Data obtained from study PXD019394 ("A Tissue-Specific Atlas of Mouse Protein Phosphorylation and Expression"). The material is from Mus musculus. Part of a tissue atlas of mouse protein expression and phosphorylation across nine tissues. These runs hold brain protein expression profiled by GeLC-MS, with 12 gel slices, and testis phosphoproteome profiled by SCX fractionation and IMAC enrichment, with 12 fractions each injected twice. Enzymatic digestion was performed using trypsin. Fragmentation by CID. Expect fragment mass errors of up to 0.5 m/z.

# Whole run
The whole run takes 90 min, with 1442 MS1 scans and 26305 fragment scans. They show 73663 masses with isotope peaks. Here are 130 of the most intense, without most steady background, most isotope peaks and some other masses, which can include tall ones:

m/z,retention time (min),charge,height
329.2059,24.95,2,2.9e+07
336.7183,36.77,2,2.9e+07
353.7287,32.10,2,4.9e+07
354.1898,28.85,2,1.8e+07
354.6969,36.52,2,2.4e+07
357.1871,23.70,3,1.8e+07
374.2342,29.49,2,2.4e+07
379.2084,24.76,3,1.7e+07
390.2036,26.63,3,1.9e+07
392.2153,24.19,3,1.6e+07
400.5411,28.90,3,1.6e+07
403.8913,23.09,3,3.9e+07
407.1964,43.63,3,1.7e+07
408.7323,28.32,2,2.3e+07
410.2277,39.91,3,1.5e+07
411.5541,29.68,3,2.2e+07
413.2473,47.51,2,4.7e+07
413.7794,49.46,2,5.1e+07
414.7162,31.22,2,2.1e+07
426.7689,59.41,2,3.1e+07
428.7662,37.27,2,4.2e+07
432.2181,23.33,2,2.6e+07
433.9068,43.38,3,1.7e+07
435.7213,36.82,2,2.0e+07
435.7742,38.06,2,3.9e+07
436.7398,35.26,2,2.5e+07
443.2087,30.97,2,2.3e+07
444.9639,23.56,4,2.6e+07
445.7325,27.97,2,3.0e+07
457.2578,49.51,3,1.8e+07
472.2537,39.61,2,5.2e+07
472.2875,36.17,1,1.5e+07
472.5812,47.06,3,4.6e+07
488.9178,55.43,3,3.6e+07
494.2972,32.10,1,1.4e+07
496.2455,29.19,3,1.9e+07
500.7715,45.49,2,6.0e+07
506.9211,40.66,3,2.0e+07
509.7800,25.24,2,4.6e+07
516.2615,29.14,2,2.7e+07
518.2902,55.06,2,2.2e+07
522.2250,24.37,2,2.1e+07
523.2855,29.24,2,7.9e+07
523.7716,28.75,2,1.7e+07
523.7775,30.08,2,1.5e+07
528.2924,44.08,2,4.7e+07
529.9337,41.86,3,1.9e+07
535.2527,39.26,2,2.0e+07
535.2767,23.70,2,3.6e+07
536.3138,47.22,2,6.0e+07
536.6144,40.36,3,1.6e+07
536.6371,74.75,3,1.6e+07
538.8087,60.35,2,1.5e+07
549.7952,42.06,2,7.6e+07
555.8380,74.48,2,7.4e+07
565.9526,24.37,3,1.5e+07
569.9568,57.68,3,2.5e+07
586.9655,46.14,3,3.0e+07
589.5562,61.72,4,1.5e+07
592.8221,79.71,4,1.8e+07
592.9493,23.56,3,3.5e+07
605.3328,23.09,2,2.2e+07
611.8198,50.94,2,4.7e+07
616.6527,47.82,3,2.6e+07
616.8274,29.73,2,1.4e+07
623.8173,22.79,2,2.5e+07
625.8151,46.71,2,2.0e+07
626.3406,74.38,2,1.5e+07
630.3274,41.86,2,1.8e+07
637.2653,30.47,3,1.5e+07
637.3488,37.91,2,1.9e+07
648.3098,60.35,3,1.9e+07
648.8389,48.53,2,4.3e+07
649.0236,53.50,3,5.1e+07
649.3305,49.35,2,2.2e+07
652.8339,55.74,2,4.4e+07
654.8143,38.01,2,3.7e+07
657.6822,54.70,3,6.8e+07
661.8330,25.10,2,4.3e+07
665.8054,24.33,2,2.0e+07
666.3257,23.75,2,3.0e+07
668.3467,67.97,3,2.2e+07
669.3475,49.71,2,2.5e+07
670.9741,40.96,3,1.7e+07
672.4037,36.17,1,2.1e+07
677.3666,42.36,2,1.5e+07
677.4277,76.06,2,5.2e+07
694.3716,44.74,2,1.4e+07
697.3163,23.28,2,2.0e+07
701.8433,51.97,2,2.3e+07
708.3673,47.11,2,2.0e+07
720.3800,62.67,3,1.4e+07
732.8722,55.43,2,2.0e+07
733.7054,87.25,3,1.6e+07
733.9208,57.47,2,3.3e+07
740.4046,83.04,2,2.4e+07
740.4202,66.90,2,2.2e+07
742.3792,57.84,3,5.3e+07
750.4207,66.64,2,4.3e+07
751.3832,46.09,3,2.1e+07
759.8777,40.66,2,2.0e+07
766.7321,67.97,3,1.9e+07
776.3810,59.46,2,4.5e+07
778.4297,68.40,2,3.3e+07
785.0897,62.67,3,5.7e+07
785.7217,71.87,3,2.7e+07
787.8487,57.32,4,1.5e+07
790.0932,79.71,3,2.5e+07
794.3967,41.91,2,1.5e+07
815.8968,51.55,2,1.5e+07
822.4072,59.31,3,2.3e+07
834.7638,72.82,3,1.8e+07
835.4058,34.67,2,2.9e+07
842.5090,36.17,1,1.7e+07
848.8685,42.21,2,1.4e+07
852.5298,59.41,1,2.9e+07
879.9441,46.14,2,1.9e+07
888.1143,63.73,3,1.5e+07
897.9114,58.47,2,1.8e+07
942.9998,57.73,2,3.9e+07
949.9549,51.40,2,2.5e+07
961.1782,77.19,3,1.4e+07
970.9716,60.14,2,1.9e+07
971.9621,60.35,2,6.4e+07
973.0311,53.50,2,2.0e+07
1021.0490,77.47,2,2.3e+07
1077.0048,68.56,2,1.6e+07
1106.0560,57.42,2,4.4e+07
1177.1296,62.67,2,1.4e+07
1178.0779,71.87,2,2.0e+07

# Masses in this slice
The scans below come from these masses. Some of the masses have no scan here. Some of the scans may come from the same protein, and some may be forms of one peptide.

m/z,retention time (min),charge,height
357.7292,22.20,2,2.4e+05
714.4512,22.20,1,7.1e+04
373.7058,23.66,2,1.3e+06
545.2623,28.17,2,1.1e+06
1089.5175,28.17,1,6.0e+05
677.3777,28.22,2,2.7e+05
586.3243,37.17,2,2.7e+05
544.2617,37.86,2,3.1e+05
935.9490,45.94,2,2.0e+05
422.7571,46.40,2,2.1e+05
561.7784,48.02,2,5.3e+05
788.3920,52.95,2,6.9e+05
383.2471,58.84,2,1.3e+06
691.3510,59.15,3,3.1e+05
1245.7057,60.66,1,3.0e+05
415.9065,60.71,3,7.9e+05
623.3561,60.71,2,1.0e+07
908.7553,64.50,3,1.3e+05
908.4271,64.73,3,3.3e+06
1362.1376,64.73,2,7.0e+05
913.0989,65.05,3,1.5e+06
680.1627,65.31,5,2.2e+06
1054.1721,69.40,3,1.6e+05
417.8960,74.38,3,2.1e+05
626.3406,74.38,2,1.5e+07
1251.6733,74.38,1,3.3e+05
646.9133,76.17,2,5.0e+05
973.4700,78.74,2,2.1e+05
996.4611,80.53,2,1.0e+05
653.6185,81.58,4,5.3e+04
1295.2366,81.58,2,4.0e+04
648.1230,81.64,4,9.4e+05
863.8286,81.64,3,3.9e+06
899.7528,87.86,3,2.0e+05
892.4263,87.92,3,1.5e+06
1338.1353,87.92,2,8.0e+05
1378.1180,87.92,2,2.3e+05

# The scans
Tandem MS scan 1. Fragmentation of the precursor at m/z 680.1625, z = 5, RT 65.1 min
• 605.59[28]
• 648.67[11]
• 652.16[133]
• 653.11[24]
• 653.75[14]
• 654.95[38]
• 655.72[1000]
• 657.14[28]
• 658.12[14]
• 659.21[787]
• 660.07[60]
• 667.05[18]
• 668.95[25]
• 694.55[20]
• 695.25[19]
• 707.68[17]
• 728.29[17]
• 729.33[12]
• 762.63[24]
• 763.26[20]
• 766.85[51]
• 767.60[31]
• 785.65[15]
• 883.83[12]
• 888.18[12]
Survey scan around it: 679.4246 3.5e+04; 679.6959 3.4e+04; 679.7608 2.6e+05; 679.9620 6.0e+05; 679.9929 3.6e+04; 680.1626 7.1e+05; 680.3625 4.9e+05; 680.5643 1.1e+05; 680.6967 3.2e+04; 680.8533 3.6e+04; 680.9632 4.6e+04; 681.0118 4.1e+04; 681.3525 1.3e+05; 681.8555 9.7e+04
Candidate sequences: not identified

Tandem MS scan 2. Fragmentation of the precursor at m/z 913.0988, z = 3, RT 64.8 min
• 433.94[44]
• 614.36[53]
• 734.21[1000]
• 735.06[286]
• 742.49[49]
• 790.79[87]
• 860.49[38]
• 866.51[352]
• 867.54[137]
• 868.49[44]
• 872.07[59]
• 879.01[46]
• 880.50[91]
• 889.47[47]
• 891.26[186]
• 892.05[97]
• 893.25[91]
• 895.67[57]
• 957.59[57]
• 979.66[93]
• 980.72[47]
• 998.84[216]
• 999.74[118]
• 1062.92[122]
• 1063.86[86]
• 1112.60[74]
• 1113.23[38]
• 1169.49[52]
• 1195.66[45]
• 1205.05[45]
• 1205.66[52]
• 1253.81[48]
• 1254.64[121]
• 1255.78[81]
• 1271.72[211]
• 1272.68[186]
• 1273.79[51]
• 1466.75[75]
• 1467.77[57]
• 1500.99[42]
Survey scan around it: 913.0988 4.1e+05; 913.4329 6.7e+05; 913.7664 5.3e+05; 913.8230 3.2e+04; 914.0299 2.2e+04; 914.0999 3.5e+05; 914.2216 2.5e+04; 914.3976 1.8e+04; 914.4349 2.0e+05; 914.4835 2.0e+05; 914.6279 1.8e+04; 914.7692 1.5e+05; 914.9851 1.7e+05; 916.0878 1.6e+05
Candidate sequences:
* SEIANVQSGANSLPC[Propionamide]SELPC[Carbamidomethyl]DLSFK (0.40)
Protein: Reticulon-4 (Rtn4, Q99P72), if the peptide is right
Interpreted peaks:
734.21,y12++
866.51,y7+
998.84,y18++
1271.72,b13+
891.26,y15++
1272.68,b13+ isotope
867.54,y7+ isotope
1062.92,y19++
1254.64,b13-NH3+
979.66,y8+
790.79,y13++
1255.78,b13-NH3+ isotope
1466.75,y12+
957.59,b10+
1467.77,y12+ isotope
614.36,b6+
742.49,b7+
980.72,y8+ isotope
1195.66,y10+
433.94,y7++

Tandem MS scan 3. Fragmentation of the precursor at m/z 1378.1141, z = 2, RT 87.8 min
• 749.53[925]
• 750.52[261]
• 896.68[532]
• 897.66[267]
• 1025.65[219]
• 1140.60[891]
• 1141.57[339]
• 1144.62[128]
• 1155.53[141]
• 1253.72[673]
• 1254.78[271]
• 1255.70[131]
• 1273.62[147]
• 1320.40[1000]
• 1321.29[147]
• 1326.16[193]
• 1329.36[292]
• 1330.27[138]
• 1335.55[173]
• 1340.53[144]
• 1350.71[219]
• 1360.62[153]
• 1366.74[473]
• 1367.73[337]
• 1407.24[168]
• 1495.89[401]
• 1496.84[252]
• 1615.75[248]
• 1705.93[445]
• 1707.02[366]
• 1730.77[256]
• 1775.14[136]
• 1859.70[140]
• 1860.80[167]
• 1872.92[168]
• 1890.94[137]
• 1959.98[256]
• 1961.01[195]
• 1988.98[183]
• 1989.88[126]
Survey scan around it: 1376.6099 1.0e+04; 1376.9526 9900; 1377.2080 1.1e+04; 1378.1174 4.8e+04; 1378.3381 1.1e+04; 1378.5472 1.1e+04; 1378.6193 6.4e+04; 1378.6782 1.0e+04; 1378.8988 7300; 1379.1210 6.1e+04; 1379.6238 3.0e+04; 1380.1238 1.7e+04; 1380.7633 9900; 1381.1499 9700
Candidate sequences:
* ESETFSDSS[Phospho]PIEIIDEFPTFVSAK (0.70)
* ESETFSDS[Phospho]SPIEIIDEFPTFVSAK (0.05)
Same sequence; the site is what is uncertain.
Protein: Reticulon-4 (Rtn4, Q99P72), if the peptide is right
Interpreted peaks for the first candidate:
749.53,y7+
1140.60,y10+
1253.72,y11+
896.68,y8+
1366.74,y12+
1705.93,y15+
1495.89,y13+
1707.02,y15+ isotope
1141.57,y10+ isotope
1367.73,y12+ isotope
1329.36,parent-H3PO4++
1254.78,y11+ isotope
897.66,y8+ isotope
750.52,y7+ isotope
1730.77,b15+
1959.98,y17+
1496.84,y13+ isotope
1615.75,b14+
1025.65,y9+
1961.01,y17+ isotope
1872.92,y16+
1860.80,b16+ isotope
1859.70,b16+
1775.14,y16-H3PO4+

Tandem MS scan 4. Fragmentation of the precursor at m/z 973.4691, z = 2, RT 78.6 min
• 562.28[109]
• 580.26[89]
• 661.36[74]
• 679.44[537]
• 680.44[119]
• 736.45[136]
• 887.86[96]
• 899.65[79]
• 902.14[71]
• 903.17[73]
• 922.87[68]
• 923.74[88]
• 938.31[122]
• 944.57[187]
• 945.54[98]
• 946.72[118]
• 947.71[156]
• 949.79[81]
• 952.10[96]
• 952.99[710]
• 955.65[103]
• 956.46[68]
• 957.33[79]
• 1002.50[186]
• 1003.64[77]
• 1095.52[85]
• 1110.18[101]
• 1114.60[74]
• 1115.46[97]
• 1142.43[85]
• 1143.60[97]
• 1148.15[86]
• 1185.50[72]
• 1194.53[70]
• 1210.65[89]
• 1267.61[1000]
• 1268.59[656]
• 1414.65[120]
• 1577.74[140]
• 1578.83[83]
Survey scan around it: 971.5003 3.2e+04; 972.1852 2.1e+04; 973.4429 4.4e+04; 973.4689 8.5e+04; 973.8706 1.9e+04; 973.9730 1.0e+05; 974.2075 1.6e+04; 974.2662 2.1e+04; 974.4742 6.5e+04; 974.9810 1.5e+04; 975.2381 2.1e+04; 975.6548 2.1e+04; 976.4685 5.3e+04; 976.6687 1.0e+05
Candidate sequences: no confident match

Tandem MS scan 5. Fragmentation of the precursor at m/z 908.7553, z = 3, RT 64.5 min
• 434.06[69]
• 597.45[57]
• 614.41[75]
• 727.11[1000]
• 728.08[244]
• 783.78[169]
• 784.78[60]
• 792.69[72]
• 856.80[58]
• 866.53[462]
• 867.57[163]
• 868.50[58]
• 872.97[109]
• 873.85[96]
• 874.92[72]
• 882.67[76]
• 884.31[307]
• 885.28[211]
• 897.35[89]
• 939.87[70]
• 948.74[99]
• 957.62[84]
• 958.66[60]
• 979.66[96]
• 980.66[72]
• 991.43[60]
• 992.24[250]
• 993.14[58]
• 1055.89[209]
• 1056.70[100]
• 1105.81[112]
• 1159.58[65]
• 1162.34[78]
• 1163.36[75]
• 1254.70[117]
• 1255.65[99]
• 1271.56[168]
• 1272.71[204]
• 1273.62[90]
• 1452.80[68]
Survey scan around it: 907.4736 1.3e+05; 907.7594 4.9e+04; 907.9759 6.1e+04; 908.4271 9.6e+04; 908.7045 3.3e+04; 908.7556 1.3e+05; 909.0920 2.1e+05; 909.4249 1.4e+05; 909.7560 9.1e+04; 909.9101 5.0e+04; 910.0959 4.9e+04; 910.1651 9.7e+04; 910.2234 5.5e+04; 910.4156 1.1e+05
Candidate sequences:
* SEIANVQSGAN[Deamidated]SLPC[Carbamidomethyl]SELPC[Carbamidomethyl]DLSFK (0.75)
* SEIANVQ[Deamidated]SGANSLPC[Carbamidomethyl]SELPC[Carbamidomethyl]DLSFK (0.05)
Same sequence; the site is what is uncertain.
Protein: Reticulon-4 (Rtn4, Q99P72), if the peptide is right
Interpreted peaks for the first candidate:
727.11,y12++
866.53,y7+
884.31,y15++
992.24,y18++
1055.89,y19++
1272.71,b13+
783.78,y13++
867.57,y7+ isotope
1254.70,y23++ or b13-H2O+
1105.81,y20++
948.74,y17++
979.66,y8+
1273.62,b13+ isotope
957.62,b10+
614.41,b6+
980.66,y8+ isotope
434.06,y7++
1452.80,y12+
1159.58,b12+
958.66,b10+ isotope
597.45,b6-NH3+

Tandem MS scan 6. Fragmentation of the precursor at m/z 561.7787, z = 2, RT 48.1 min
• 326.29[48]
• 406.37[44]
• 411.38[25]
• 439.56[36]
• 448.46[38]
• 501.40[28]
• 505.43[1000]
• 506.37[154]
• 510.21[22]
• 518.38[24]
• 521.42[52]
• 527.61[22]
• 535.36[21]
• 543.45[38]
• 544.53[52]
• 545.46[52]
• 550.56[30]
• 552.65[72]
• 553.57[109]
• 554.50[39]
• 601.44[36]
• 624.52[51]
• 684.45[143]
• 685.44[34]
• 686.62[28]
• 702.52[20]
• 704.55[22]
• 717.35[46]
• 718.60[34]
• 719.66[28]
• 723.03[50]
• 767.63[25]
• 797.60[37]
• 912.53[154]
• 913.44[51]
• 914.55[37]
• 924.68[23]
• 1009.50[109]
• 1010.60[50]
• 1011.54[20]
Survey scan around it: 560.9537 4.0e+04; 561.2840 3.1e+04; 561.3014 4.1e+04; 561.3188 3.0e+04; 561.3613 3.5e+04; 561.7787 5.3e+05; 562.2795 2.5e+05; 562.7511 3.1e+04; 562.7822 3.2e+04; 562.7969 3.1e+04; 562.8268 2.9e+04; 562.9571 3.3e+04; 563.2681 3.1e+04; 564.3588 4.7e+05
Candidate sequences:
* IPDIYDC[Carbamidomethyl]VK (0.99)
Protein: Inositol hexakisphosphate and diphosphoinositol-pentakisphosphate kinase 1 (Ppip5k1, A2ARP1)
Interpreted peaks:
505.43,y8++
912.53,y7+
684.45,y5+
1009.50,y8+
521.42,y4+
913.44,y7+ isotope
1010.60,y8+ isotope
326.29,b3+
717.35,b6+
406.37,y3+
797.60,y6+
439.56,b4+
685.44,y5+ isotope
411.38,a4+

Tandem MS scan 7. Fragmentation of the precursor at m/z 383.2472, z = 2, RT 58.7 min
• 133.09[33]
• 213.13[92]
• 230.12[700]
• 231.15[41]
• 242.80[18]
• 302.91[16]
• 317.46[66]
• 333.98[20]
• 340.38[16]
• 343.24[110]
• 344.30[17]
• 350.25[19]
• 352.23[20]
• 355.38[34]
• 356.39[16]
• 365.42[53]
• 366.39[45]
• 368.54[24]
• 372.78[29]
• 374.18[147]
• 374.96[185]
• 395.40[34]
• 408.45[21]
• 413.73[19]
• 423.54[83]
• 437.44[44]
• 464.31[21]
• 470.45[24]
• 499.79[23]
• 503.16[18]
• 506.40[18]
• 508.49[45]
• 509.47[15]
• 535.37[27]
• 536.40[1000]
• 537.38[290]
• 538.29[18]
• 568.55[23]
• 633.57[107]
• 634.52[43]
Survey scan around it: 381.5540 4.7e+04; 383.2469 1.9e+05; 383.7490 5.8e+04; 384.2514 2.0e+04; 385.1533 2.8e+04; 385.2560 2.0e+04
Candidate sequences:
* VPLLLPN (0.80)
Protein: Reticulon-4 (Rtn4, Q99P72), if the peptide is right
Interpreted peaks:
536.40,b5+
230.12,y2+
537.38,b5+ isotope
374.18,parent-H2O++
343.24,y3+
633.57,b6+
213.13,y2-NH3+
508.49,a5+
634.52,b6+ isotope
395.40,a4+
133.09,y1+

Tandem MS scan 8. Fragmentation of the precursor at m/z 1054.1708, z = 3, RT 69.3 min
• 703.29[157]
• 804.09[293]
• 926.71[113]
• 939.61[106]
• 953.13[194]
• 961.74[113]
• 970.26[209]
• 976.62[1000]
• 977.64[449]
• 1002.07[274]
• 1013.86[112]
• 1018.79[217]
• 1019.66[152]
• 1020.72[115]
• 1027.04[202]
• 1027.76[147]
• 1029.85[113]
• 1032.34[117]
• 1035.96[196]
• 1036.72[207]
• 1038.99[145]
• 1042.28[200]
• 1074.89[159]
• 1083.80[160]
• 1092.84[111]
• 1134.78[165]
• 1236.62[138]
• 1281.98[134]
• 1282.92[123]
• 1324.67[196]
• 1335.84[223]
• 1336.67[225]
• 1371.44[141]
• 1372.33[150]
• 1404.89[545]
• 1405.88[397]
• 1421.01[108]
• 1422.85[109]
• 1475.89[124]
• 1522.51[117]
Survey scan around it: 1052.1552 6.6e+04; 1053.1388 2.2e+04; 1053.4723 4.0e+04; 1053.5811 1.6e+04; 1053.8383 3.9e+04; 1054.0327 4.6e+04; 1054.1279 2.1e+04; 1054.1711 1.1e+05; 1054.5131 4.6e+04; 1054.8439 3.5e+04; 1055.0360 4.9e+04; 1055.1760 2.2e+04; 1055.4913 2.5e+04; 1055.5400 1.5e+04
Candidate sequences:
* QSGLGSQC[Carbamidomethyl]TGLFSTTVLGGSSSAPNLQDYAR via the M+1 peak (0.55)
Protein: Inositol hexakisphosphate and diphosphoinositol-pentakisphosphate kinase 1 (Ppip5k1, A2ARP1), if the peptide is right
Interpreted peaks:
976.62,y8+ or b10+
1404.89,y14-H2O+
1405.88,y14-H2O+ isotope
804.09,b16-H2O++
970.26,b20++
1134.78,y10+
1083.80,b23-H2O++ or y21-H2O++
1236.62,b12+
926.71,b19++
1013.86,b21++
1092.84,y21++ or b23++
1422.85,y14+

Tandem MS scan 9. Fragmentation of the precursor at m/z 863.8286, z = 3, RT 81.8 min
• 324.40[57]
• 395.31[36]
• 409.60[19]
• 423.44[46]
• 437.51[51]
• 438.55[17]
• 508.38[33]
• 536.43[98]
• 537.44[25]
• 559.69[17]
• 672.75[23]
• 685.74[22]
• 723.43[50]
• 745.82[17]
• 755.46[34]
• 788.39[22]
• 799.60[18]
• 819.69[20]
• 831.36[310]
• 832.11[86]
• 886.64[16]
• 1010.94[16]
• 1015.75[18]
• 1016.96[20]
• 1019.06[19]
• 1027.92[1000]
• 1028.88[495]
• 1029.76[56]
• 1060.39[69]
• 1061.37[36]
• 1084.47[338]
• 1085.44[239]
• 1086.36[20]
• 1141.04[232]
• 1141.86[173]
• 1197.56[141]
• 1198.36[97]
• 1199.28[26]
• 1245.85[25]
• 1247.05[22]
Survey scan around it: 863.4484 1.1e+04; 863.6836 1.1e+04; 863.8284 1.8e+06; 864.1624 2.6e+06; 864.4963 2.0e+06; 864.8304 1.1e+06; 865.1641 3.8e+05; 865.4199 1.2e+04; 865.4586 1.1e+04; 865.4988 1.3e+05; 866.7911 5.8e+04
Candidate sequences:
* VPLLLPNVSALESQIEMGNIVKPK (0.90)
Protein: Reticulon-4 (Rtn4, Q99P72)
Interpreted peaks:
1027.92,y19++
1084.47,y20++
1141.04,y21++
1197.56,y22++
536.43,b5+
1060.39,b20++
423.44,b4+
395.31,a4+
755.46,y7+
1245.85,y23++
537.44,b5+ isotope
672.75,y12++
685.74,y19+++

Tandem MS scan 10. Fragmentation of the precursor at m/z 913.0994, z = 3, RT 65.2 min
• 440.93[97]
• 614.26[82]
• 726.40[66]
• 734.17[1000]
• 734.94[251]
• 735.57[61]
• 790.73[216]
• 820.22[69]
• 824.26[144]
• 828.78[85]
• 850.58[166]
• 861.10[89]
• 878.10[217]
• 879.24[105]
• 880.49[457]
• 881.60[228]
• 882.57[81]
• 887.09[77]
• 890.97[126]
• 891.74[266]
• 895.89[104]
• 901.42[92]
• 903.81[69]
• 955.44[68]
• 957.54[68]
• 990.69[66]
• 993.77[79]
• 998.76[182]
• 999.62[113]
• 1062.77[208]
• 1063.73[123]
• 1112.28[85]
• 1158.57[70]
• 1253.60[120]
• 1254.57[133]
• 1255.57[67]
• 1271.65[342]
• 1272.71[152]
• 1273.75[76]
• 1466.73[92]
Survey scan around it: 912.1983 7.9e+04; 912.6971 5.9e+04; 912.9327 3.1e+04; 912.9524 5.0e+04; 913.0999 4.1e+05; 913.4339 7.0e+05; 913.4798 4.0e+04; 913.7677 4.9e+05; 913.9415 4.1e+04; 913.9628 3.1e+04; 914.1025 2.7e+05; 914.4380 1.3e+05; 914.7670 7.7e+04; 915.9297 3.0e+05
Candidate sequences: unassigned

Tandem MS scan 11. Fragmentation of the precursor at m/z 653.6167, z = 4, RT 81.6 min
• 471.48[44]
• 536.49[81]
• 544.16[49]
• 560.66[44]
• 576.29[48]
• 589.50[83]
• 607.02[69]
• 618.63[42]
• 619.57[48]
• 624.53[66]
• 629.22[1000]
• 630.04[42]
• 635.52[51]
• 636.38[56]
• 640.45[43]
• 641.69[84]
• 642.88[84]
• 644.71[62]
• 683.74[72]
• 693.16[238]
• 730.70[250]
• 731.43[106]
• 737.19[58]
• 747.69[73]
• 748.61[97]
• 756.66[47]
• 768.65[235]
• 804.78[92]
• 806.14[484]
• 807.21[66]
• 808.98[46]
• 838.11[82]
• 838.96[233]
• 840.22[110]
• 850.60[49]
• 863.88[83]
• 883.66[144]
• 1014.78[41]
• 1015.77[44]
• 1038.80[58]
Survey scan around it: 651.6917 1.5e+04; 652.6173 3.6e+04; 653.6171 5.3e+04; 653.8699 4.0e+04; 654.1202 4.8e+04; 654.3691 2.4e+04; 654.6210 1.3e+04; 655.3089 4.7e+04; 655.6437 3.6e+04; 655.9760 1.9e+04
Candidate sequences:
* VPLLLPNVSALESQIEMGNIVKPK plus a sodium ion in place of a proton (+21.982 Da), site not determined (0.40)
Protein: Reticulon-4 (Rtn4, Q99P72), if the peptide is right
Interpreted peaks:
629.22,y11++
806.14,y22+++
730.70,y20+++
883.66,y16++
840.22,y15++
804.78,y14++
589.50,y16+++
863.88,b16++
536.49,b5+
1038.80,y19++
471.48,y4+

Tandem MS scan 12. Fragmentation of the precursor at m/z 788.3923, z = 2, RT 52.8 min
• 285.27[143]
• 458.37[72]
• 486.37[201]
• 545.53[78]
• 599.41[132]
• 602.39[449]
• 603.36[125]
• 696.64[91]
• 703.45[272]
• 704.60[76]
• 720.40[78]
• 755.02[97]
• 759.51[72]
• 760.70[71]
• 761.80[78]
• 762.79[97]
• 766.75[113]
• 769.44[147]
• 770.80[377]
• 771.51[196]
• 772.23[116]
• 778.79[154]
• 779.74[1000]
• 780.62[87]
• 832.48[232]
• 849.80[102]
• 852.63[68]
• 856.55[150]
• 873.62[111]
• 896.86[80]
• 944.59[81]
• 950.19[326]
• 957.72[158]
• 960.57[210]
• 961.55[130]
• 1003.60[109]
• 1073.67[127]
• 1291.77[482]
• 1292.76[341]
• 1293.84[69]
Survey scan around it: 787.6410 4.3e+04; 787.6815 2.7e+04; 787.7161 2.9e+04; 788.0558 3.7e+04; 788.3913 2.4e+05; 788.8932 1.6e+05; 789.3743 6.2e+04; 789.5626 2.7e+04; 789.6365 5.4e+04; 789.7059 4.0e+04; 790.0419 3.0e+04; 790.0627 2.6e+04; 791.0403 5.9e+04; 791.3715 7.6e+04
Candidate sequences:
* QGFGLLQETPGDGTR (0.90)
Protein: Inositol hexakisphosphate and diphosphoinositol-pentakisphosphate kinase 1 (Ppip5k1, A2ARP1)
Interpreted peaks:
779.74,parent-H2O++
602.39,y6+
703.45,y7+
832.48,y8+
960.57,y9+
486.37,b5-NH3+
856.55,b8-NH3+
599.41,b6-NH3+
961.55,y9+ isotope
1073.67,y10+
603.36,y6+ isotope
873.62,b8+
704.60,y7+ isotope

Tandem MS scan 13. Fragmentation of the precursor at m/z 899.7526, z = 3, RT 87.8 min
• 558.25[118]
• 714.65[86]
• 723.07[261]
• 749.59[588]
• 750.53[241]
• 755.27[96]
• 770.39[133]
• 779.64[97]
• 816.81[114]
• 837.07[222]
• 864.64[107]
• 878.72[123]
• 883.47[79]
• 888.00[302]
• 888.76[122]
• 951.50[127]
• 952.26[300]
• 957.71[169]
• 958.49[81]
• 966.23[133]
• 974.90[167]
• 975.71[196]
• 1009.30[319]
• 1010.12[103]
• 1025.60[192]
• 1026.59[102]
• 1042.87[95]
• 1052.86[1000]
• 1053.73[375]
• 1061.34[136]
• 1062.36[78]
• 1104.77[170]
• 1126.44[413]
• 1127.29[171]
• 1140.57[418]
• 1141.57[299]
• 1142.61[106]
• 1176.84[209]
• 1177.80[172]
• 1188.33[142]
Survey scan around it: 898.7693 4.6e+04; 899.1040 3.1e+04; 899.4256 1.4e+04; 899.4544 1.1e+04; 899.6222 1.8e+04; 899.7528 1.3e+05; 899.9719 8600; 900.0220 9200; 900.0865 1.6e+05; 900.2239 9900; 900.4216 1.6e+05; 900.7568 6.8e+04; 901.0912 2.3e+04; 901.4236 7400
Candidate sequences:
* ESETFSDSSPIEIIDEFPTFVSAK, carrying a sodium ion in place of a proton (+21.982 Da) at an undetermined site (0.40)
Protein: Reticulon-4 (Rtn4, Q99P72), if the peptide is right
Interpreted peaks:
1052.86,y19++
749.59,y7+
1140.57,y10+
1126.44,y20++
1009.30,y18++
1141.57,y10+ isotope
723.07,b13++
750.53,y7+ isotope
837.07,b15++
1176.84,y21++
1025.60,y9+
974.90,b17++
1188.33,b21-H2O++
770.39,b14-H2O++
951.50,y17++
864.64,y15++
1026.59,y9+ isotope
779.64,b14++
883.47,b8+

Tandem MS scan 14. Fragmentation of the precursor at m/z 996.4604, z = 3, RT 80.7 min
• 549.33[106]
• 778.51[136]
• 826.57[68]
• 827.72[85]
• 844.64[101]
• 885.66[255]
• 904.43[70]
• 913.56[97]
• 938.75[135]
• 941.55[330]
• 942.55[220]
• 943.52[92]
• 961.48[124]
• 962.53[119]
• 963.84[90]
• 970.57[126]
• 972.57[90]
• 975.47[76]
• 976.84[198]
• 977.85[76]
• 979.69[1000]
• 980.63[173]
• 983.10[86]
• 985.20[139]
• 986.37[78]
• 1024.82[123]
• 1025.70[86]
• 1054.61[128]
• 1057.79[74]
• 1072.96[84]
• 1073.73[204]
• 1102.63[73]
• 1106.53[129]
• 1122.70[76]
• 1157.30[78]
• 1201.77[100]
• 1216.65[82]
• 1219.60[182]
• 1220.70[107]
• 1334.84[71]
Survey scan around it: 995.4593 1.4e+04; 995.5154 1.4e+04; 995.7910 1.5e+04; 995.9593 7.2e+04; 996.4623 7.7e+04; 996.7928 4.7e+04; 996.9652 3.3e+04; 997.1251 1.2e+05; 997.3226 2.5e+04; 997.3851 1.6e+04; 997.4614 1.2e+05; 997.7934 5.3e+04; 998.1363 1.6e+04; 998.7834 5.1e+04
Candidate sequences: not identified

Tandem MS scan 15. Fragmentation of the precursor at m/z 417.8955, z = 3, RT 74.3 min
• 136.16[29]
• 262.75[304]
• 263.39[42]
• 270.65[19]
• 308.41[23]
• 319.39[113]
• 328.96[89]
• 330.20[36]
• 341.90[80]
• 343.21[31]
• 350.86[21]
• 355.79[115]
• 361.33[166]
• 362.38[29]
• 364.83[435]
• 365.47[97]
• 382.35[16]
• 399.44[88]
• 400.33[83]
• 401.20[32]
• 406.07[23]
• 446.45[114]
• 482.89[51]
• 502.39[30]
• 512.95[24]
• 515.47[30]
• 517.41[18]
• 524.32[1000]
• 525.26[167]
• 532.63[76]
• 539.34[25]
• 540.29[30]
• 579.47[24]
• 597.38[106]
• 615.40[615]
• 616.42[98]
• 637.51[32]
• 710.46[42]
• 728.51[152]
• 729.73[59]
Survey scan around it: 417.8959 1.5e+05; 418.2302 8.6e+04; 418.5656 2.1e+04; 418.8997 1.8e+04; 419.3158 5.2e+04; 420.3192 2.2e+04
Candidate sequences:
* TSVVDLLYWR (0.99)
Protein: Reticulon-4 (Rtn4, Q99P72)
Interpreted peaks:
524.32,y3+
615.40,b6+
364.83,b7++
262.75,y3++
525.26,y3+ isotope
361.33,y2+
728.51,b7+
355.79,b7-H2O++
446.45,b8++
319.39,y4++
597.38,b6-H2O+
616.42,b6+ isotope
532.63,y8++
482.89,y7++
710.46,b7-H2O+
637.51,y4+
343.21,y2-H2O+
502.39,b5+
136.16,imm. Y
362.38,y2+ isotope
539.34,b9++
308.41,b6++

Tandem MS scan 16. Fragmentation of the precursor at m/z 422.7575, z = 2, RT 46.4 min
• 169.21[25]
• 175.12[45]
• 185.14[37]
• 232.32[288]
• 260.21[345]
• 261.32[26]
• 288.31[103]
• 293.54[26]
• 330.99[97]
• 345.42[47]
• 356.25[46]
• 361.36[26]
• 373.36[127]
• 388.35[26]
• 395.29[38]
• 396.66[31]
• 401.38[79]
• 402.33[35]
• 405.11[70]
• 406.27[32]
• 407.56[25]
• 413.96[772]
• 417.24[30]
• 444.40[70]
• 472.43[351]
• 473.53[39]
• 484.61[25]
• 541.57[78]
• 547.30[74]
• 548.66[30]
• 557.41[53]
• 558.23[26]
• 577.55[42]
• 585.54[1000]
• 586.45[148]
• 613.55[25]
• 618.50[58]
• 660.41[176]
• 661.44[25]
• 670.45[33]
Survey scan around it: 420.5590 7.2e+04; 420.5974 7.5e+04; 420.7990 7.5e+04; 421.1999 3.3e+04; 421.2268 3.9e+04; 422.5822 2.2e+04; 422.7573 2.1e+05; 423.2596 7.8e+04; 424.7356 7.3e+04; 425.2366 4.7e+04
Candidate sequences:
* C[Carbamidomethyl]VIAIIR (0.98)
Protein: Inositol hexakisphosphate and diphosphoinositol-pentakisphosphate kinase 1 (Ppip5k1, A2ARP1)
Interpreted peaks:
585.54,y5+
413.96,parent-H2O++
472.43,y4+
260.21,b2+
232.32,a2+
586.45,y5+ isotope
373.36,b3+
288.31,y2+
401.38,y3+
444.40,b4+
557.41,b5+
175.12,y1+
473.53,y4+ isotope
670.45,b6+
558.23,b5+ isotope

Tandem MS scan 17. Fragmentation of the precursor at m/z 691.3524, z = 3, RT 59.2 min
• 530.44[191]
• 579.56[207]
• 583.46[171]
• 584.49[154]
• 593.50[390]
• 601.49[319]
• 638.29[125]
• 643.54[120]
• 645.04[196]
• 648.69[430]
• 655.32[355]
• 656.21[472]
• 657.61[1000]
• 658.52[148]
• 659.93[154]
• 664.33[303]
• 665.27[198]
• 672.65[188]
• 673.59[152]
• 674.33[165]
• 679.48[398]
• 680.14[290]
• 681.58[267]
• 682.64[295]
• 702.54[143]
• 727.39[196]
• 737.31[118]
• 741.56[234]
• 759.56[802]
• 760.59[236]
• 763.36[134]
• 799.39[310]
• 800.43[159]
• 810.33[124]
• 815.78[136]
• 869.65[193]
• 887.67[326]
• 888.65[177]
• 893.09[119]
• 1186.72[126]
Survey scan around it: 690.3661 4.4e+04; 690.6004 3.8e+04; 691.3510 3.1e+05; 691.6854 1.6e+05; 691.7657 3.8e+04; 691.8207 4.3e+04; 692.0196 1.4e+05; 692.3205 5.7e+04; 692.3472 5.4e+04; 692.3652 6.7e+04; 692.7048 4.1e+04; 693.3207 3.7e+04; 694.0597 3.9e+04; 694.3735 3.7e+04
Candidate sequences:
* YDVQHN[Deamidated]GSLGLQGTAELLR (0.80)
Protein: Inositol hexakisphosphate and diphosphoinositol-pentakisphosphate kinase 1 (Ppip5k1, A2ARP1), if the peptide is right
Interpreted peaks:
657.61,b12++
759.56,y7+
593.50,b11++
887.67,y8+
601.49,y5+
760.59,y7+ isotope
727.39,b14-H2O++
869.65,y8-H2O+
530.44,y4+
888.65,y8+ isotope
583.46,y5-H2O+
702.54,y6+
643.54,b5+
893.09,b17++

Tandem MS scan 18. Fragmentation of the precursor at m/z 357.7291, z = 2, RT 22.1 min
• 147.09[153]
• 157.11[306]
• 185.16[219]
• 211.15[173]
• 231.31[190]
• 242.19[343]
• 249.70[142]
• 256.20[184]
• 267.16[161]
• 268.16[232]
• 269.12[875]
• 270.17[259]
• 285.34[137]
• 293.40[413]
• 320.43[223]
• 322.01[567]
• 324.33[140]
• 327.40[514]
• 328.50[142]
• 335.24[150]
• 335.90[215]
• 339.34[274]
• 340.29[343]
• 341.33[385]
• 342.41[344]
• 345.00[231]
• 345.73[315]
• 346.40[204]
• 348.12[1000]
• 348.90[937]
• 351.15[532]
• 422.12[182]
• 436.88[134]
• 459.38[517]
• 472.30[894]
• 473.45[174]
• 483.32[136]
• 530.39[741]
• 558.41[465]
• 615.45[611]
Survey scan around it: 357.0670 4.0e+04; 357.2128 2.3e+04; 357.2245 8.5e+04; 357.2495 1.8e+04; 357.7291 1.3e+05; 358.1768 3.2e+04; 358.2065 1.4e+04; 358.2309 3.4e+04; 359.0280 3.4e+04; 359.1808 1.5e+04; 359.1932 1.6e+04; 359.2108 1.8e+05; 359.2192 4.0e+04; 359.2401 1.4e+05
Candidate sequences:
* VGVLAQK (0.95)
Protein: Inositol hexakisphosphate and diphosphoinositol-pentakisphosphate kinase 1 (Ppip5k1, A2ARP1)
Interpreted peaks:
615.45,y6+
459.38,y4+
558.41,y5+
157.11,b2+
346.40,y3+
256.20,b3+
147.09,y1+

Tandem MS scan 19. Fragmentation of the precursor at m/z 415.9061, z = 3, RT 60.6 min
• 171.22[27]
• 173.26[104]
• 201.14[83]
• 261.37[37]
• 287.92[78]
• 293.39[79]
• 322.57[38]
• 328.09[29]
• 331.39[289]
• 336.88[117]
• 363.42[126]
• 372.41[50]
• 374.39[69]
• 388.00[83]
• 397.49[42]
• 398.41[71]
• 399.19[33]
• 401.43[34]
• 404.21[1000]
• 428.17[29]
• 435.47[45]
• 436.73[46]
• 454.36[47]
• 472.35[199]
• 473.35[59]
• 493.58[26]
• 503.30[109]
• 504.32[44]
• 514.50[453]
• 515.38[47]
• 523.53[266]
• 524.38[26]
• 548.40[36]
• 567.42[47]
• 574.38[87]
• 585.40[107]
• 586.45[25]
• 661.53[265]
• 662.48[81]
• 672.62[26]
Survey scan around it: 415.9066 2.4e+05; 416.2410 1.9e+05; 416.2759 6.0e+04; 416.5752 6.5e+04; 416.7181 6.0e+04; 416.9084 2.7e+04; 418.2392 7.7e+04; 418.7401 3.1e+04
Candidate sequences:
* SLTAVLSAELNK (0.99)
Protein: Reticulon-4 (Rtn4, Q99P72)
Interpreted peaks:
514.50,y10-H2O++
331.39,y6++
523.53,y10++
661.53,y6+
472.35,b5+
363.42,b8-H2O++
336.88,b7++
503.30,y4+
585.40,b6+
173.26,a2+
574.38,y5+
388.00,y7++
201.14,b2+
662.48,y6+ isotope
293.39,b6++
374.39,y3+
473.35,b5+ isotope
372.41,b8++
454.36,b5-H2O+
567.42,b6-H2O+
504.32,y4+ isotope
586.45,b6+ isotope

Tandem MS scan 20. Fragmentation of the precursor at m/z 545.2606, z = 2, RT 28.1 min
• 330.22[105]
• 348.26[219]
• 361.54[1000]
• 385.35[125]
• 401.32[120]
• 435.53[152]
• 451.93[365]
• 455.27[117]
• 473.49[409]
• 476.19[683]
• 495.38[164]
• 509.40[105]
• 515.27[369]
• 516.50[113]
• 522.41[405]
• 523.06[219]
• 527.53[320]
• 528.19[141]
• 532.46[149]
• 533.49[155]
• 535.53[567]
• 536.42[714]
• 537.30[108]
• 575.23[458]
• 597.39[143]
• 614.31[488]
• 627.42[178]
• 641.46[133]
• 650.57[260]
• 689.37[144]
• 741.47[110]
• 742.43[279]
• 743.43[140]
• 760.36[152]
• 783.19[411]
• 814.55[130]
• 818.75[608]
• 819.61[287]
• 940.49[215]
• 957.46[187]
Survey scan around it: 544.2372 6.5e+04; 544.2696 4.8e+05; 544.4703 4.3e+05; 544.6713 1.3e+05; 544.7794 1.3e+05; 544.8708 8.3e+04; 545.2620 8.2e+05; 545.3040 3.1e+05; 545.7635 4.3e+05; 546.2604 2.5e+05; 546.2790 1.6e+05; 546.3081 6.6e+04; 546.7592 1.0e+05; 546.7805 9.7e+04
Candidate sequences:
* SEIANVQSGAN (0.99)
Protein: Reticulon-4 (Rtn4, Q99P72)
Interpreted peaks:
536.42,parent-H2O++
476.19,y5+
614.31,b6+
575.23,y6+
515.27,b5+
742.43,b7+
348.26,y4+
940.49,b10-NH3+
957.46,b10+
760.36,y8+
689.37,y7+
743.43,b7+ isotope
401.32,b4+
330.22,b3+

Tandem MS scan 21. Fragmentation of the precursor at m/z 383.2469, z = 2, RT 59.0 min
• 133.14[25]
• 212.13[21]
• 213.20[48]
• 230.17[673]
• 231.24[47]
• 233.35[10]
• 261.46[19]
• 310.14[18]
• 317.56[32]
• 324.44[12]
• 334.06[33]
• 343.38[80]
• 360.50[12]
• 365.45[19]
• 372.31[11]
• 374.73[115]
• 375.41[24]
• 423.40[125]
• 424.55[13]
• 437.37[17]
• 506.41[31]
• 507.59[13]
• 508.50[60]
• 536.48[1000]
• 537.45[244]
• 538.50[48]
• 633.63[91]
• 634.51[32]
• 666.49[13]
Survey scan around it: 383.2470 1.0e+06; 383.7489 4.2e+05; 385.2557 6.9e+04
Candidate sequences:
* VPLLLPN (0.99)
Protein: Reticulon-4 (Rtn4, Q99P72)
Interpreted peaks:
536.48,b5+
230.17,y2+
537.45,b5+ isotope
423.40,b4+
633.63,b6+
343.38,y3+
508.50,a5+
213.20,y2-NH3+
634.51,b6+ isotope
133.14,y1+
212.13,y2-H2O+
424.55,b4+ isotope

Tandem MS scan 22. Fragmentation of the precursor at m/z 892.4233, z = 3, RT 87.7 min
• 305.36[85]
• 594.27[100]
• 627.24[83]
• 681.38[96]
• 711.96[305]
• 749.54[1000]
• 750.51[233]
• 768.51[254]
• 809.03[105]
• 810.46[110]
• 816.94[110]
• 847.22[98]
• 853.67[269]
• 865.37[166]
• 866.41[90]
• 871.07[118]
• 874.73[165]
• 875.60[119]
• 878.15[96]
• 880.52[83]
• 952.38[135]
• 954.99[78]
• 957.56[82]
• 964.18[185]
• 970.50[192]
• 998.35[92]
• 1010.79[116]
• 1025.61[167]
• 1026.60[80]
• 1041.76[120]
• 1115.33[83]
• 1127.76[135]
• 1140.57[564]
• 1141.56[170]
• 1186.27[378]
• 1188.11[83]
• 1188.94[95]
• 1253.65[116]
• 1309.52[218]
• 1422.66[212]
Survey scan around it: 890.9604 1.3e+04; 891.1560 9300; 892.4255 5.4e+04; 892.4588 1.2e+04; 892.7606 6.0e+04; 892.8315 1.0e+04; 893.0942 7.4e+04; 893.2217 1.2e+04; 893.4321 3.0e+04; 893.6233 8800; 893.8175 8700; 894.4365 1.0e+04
Candidate sequences:
* ESETFSDSSPIEIIDEFPTFVSAK (0.90)
Protein: Reticulon-4 (Rtn4, Q99P72)
Interpreted peaks:
749.54,y7+
1140.57,y10+
1186.27,b21++
711.96,b13++
853.67,y15++
768.51,b14++
750.51,y7+ isotope
1309.52,b12+
1422.66,b13+
970.50,b9+
964.18,b17++
1141.56,y10+ isotope
1025.61,y9+
865.37,b8-H2O+
952.38,b9-H2O+
1127.76,b20-H2O++
1041.76,y19++
1253.65,y11+
816.94,b15-H2O++
594.27,b5+
681.38,b6+
998.35,y18++
866.41,b8-H2O+ isotope
305.36,y3+
1115.33,y20++
1026.60,y9+ isotope
954.99,b17-H2O++

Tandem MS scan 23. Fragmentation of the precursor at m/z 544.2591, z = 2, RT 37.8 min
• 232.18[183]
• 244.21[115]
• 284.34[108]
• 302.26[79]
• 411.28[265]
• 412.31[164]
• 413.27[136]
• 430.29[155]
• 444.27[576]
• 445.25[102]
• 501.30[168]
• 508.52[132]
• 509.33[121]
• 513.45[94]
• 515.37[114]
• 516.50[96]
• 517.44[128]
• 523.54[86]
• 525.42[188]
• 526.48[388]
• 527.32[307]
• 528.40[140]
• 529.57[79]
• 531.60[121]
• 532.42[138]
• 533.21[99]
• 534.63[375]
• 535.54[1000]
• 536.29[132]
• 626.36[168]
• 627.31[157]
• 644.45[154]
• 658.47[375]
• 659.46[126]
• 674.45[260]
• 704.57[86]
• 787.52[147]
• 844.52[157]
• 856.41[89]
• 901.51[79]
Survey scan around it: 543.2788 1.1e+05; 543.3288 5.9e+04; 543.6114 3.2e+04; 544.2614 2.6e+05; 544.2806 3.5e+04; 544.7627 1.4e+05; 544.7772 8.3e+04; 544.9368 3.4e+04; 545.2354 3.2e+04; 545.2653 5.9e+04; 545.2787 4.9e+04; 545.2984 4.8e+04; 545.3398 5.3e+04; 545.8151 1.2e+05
Candidate sequences:
* WGGELTPDGR (0.99)
Protein: Inositol hexakisphosphate and diphosphoinositol-pentakisphosphate kinase 1 (Ppip5k1, A2ARP1)
Interpreted peaks:
535.54,parent-H2O++
444.27,y4+
658.47,y6+
525.42,b5-H2O+
232.18,y2+
626.36,b6-H2O+
844.52,y8+
430.29,b4+
644.45,b6+
787.52,y7+
659.46,y6+ isotope
244.21,b2+
515.37,a5+
445.25,y4+ isotope
856.41,b8+
901.51,y9+

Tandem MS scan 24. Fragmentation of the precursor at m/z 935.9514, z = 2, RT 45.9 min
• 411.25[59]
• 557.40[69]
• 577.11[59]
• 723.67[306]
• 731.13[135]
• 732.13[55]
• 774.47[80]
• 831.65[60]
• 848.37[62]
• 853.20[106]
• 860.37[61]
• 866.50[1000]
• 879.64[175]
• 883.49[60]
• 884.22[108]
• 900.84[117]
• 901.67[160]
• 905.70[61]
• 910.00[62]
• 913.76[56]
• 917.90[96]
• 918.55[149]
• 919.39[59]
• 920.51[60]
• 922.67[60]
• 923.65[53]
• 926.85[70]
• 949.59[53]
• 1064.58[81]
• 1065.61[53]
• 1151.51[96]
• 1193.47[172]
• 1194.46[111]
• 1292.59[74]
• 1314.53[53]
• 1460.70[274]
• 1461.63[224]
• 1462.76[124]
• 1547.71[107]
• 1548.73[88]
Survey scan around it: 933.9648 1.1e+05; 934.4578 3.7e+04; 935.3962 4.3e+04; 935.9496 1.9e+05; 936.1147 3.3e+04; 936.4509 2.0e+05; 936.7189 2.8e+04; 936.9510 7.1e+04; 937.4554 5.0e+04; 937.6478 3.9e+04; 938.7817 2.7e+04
Candidate sequences:
* LPISPAVEDTAAEDEEGK (0.99)
Protein: Leukemia inhibitory factor receptor (Lifr, P42703)
Interpreted peaks:
1460.70,y14+
1461.63,y14+ isotope
879.64,y17++
1193.47,y11+
731.13,y14++
1194.46,y11+ isotope
1547.71,y15+
1548.73,y15+ isotope
1064.58,y10+
774.47,y15++
1292.59,y12+
848.37,y8+
922.67,b9+
411.25,b4+
949.59,y9+
1065.61,y10+ isotope

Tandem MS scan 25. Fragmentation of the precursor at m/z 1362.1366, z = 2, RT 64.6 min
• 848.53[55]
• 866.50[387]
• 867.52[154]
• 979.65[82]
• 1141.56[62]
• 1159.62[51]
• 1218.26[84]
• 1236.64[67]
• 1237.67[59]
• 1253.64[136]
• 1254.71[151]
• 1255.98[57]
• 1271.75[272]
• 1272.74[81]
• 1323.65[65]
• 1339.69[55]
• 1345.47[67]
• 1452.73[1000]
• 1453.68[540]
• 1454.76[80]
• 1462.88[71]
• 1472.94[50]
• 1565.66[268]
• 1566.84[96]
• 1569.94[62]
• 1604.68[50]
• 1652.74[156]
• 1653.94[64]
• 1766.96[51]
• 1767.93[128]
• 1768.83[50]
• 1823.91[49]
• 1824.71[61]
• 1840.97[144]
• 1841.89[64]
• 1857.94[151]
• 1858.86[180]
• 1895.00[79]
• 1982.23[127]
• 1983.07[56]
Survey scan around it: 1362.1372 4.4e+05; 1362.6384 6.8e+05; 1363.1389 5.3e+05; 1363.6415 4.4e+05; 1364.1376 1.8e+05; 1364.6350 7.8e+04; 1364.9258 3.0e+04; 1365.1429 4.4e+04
Candidate sequences:
* SEIANVQSGANSLPC[Carbamidomethyl]SELPC[Carbamidomethyl]DLSFK (0.90)
Protein: Reticulon-4 (Rtn4, Q99P72)
Interpreted peaks:
1452.73,y12+
1453.68,y12+ isotope
866.50,y7+
1271.75,b13+
1565.66,y13+
1858.86,b18+ isotope
1652.74,y14+
867.52,y7+ isotope
1254.71,b13-NH3+
1857.94,b18+
1840.97,b18-NH3+
1253.64,b13-H2O+
1566.84,y13+ isotope
979.65,y8+
1272.74,b13+ isotope
1895.00,y17+
1653.94,y14+ isotope
1841.89,b18-NH3+ isotope
1141.56,b12-NH3+
848.53,y7-H2O+
1766.96,y15+

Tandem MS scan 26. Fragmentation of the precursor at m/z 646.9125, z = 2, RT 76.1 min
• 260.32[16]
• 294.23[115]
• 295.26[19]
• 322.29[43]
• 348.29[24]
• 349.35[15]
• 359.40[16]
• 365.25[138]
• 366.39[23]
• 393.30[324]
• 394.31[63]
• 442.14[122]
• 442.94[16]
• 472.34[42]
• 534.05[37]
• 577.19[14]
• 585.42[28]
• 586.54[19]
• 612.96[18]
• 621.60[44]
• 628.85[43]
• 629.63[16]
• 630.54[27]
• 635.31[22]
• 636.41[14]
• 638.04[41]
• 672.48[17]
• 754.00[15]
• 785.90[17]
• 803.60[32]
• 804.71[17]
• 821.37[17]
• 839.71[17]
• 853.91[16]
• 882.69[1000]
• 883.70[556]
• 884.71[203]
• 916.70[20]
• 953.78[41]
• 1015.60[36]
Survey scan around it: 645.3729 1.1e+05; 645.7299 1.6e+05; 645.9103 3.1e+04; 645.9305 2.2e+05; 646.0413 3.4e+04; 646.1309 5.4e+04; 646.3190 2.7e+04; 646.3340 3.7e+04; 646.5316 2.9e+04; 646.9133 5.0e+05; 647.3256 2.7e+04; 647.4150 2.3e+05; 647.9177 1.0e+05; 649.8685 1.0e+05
Candidate sequences:
* EPLAPSLLLVLK (0.99)
Protein: Inositol hexakisphosphate and diphosphoinositol-pentakisphosphate kinase 1 (Ppip5k1, A2ARP1)
Interpreted peaks:
882.69,y8+
883.70,y8+ isotope
393.30,b4-H2O+ or y7++
442.14,y8++
322.29,b3-H2O+
472.34,y4+
638.04,parent-H2O++
953.78,y9+
534.05,y10++
1015.60,b10-H2O+
803.60,b8-H2O+
585.42,y5+
916.70,b9-H2O+
804.71,b8-H2O+ isotope

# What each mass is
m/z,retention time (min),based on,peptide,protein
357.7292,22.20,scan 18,VGVLAQK,Ppip5k1
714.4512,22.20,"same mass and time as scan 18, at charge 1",VGVLAQK,Ppip5k1
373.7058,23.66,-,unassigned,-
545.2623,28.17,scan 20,SEIANVQSGAN,Rtn4
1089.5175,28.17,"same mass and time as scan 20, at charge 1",SEIANVQSGAN,Rtn4
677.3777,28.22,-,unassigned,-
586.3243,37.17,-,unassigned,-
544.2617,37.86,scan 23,WGGELTPDGR,Ppip5k1
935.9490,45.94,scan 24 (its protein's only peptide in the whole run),LPISPAVEDTAAEDEEGK,Lifr (rests on one peptide)
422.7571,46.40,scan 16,C[Carbamidomethyl]VIAIIR,Ppip5k1
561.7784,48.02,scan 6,IPDIYDC[Carbamidomethyl]VK,Ppip5k1
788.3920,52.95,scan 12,QGFGLLQETPGDGTR,Ppip5k1
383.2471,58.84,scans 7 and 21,VPLLLPN,Rtn4
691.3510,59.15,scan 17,YDVQHN[Deamidated]GSLGLQGTAELLR (uncertain),"Ppip5k1, if the peptide is right"
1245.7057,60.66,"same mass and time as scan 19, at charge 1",SLTAVLSAELNK,Rtn4
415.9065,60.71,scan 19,SLTAVLSAELNK,Rtn4
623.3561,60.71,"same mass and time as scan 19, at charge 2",SLTAVLSAELNK,Rtn4
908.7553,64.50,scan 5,SEIANVQSGAN[Deamidated]SLPC[Carbamidomethyl]SELPC[Carbamidomethyl]DLSFK (uncertain),"Rtn4, if the peptide is right"
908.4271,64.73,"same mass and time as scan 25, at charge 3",SEIANVQSGANSLPC[Carbamidomethyl]SELPC[Carbamidomethyl]DLSFK,Rtn4
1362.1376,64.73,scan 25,SEIANVQSGANSLPC[Carbamidomethyl]SELPC[Carbamidomethyl]DLSFK,Rtn4
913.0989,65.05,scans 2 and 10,SEIANVQSGANSLPC[Propionamide]SELPC[Carbamidomethyl]DLSFK (only a guess),"Rtn4, if the peptide is right"
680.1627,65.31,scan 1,unassigned,-
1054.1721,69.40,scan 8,QSGLGSQC[Carbamidomethyl]TGLFSTTVLGGSSSAPNLQDYAR via the M+1 peak (uncertain),"Ppip5k1, if the peptide is right"
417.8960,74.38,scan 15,TSVVDLLYWR,Rtn4
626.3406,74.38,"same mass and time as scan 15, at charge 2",TSVVDLLYWR,Rtn4
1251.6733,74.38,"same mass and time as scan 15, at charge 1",TSVVDLLYWR,Rtn4
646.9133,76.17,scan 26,EPLAPSLLLVLK,Ppip5k1
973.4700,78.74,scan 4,unassigned,-
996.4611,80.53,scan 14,unassigned,-
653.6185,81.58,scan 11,"VPLLLPNVSALESQIEMGNIVKPK and a sodium ion in place of a proton (+21.982 Da), position not fixed by the fragments (only a guess)","Rtn4, if the peptide is right"
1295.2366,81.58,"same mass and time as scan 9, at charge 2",VPLLLPNVSALESQIEMGNIVKPK,Rtn4
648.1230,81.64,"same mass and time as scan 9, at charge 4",VPLLLPNVSALESQIEMGNIVKPK,Rtn4
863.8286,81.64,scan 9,VPLLLPNVSALESQIEMGNIVKPK,Rtn4
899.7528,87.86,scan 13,ESETFSDSSPIEIIDEFPTFVSAK with a sodium ion in place of a proton (+21.982 Da); the site is not settled (only a guess),"Rtn4, if the peptide is right"
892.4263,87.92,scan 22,ESETFSDSSPIEIIDEFPTFVSAK,Rtn4
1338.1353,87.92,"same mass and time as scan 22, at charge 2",ESETFSDSSPIEIIDEFPTFVSAK,Rtn4
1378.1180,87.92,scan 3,ESETFSDSS[Phospho]PIEIIDEFPTFVSAK (uncertain),"Rtn4, if the peptide is right"

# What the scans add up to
- Scans 6, 12, 16, 18, 23 and 26: 6 peptides of Inositol hexakisphosphate and diphosphoinositol-pentakisphosphate kinase 1 (Ppip5k1, A2ARP1). These scans cover residues 393-399, 511-532, 735-743, 1204-1218 and 1378-1384 of its 1436 residues. Scans 8 and 17 may belong here too.
- Scans 9, 15, 19, 20, 21, 22 and 25: 7 peptides of Reticulon-4 (Rtn4, Q99P72). These scans cover residues 831-854, 870-894, 918-941 and 961-982 of its 1162 residues. Scans 2, 3, 5, 7, 11 and 13 may belong here too.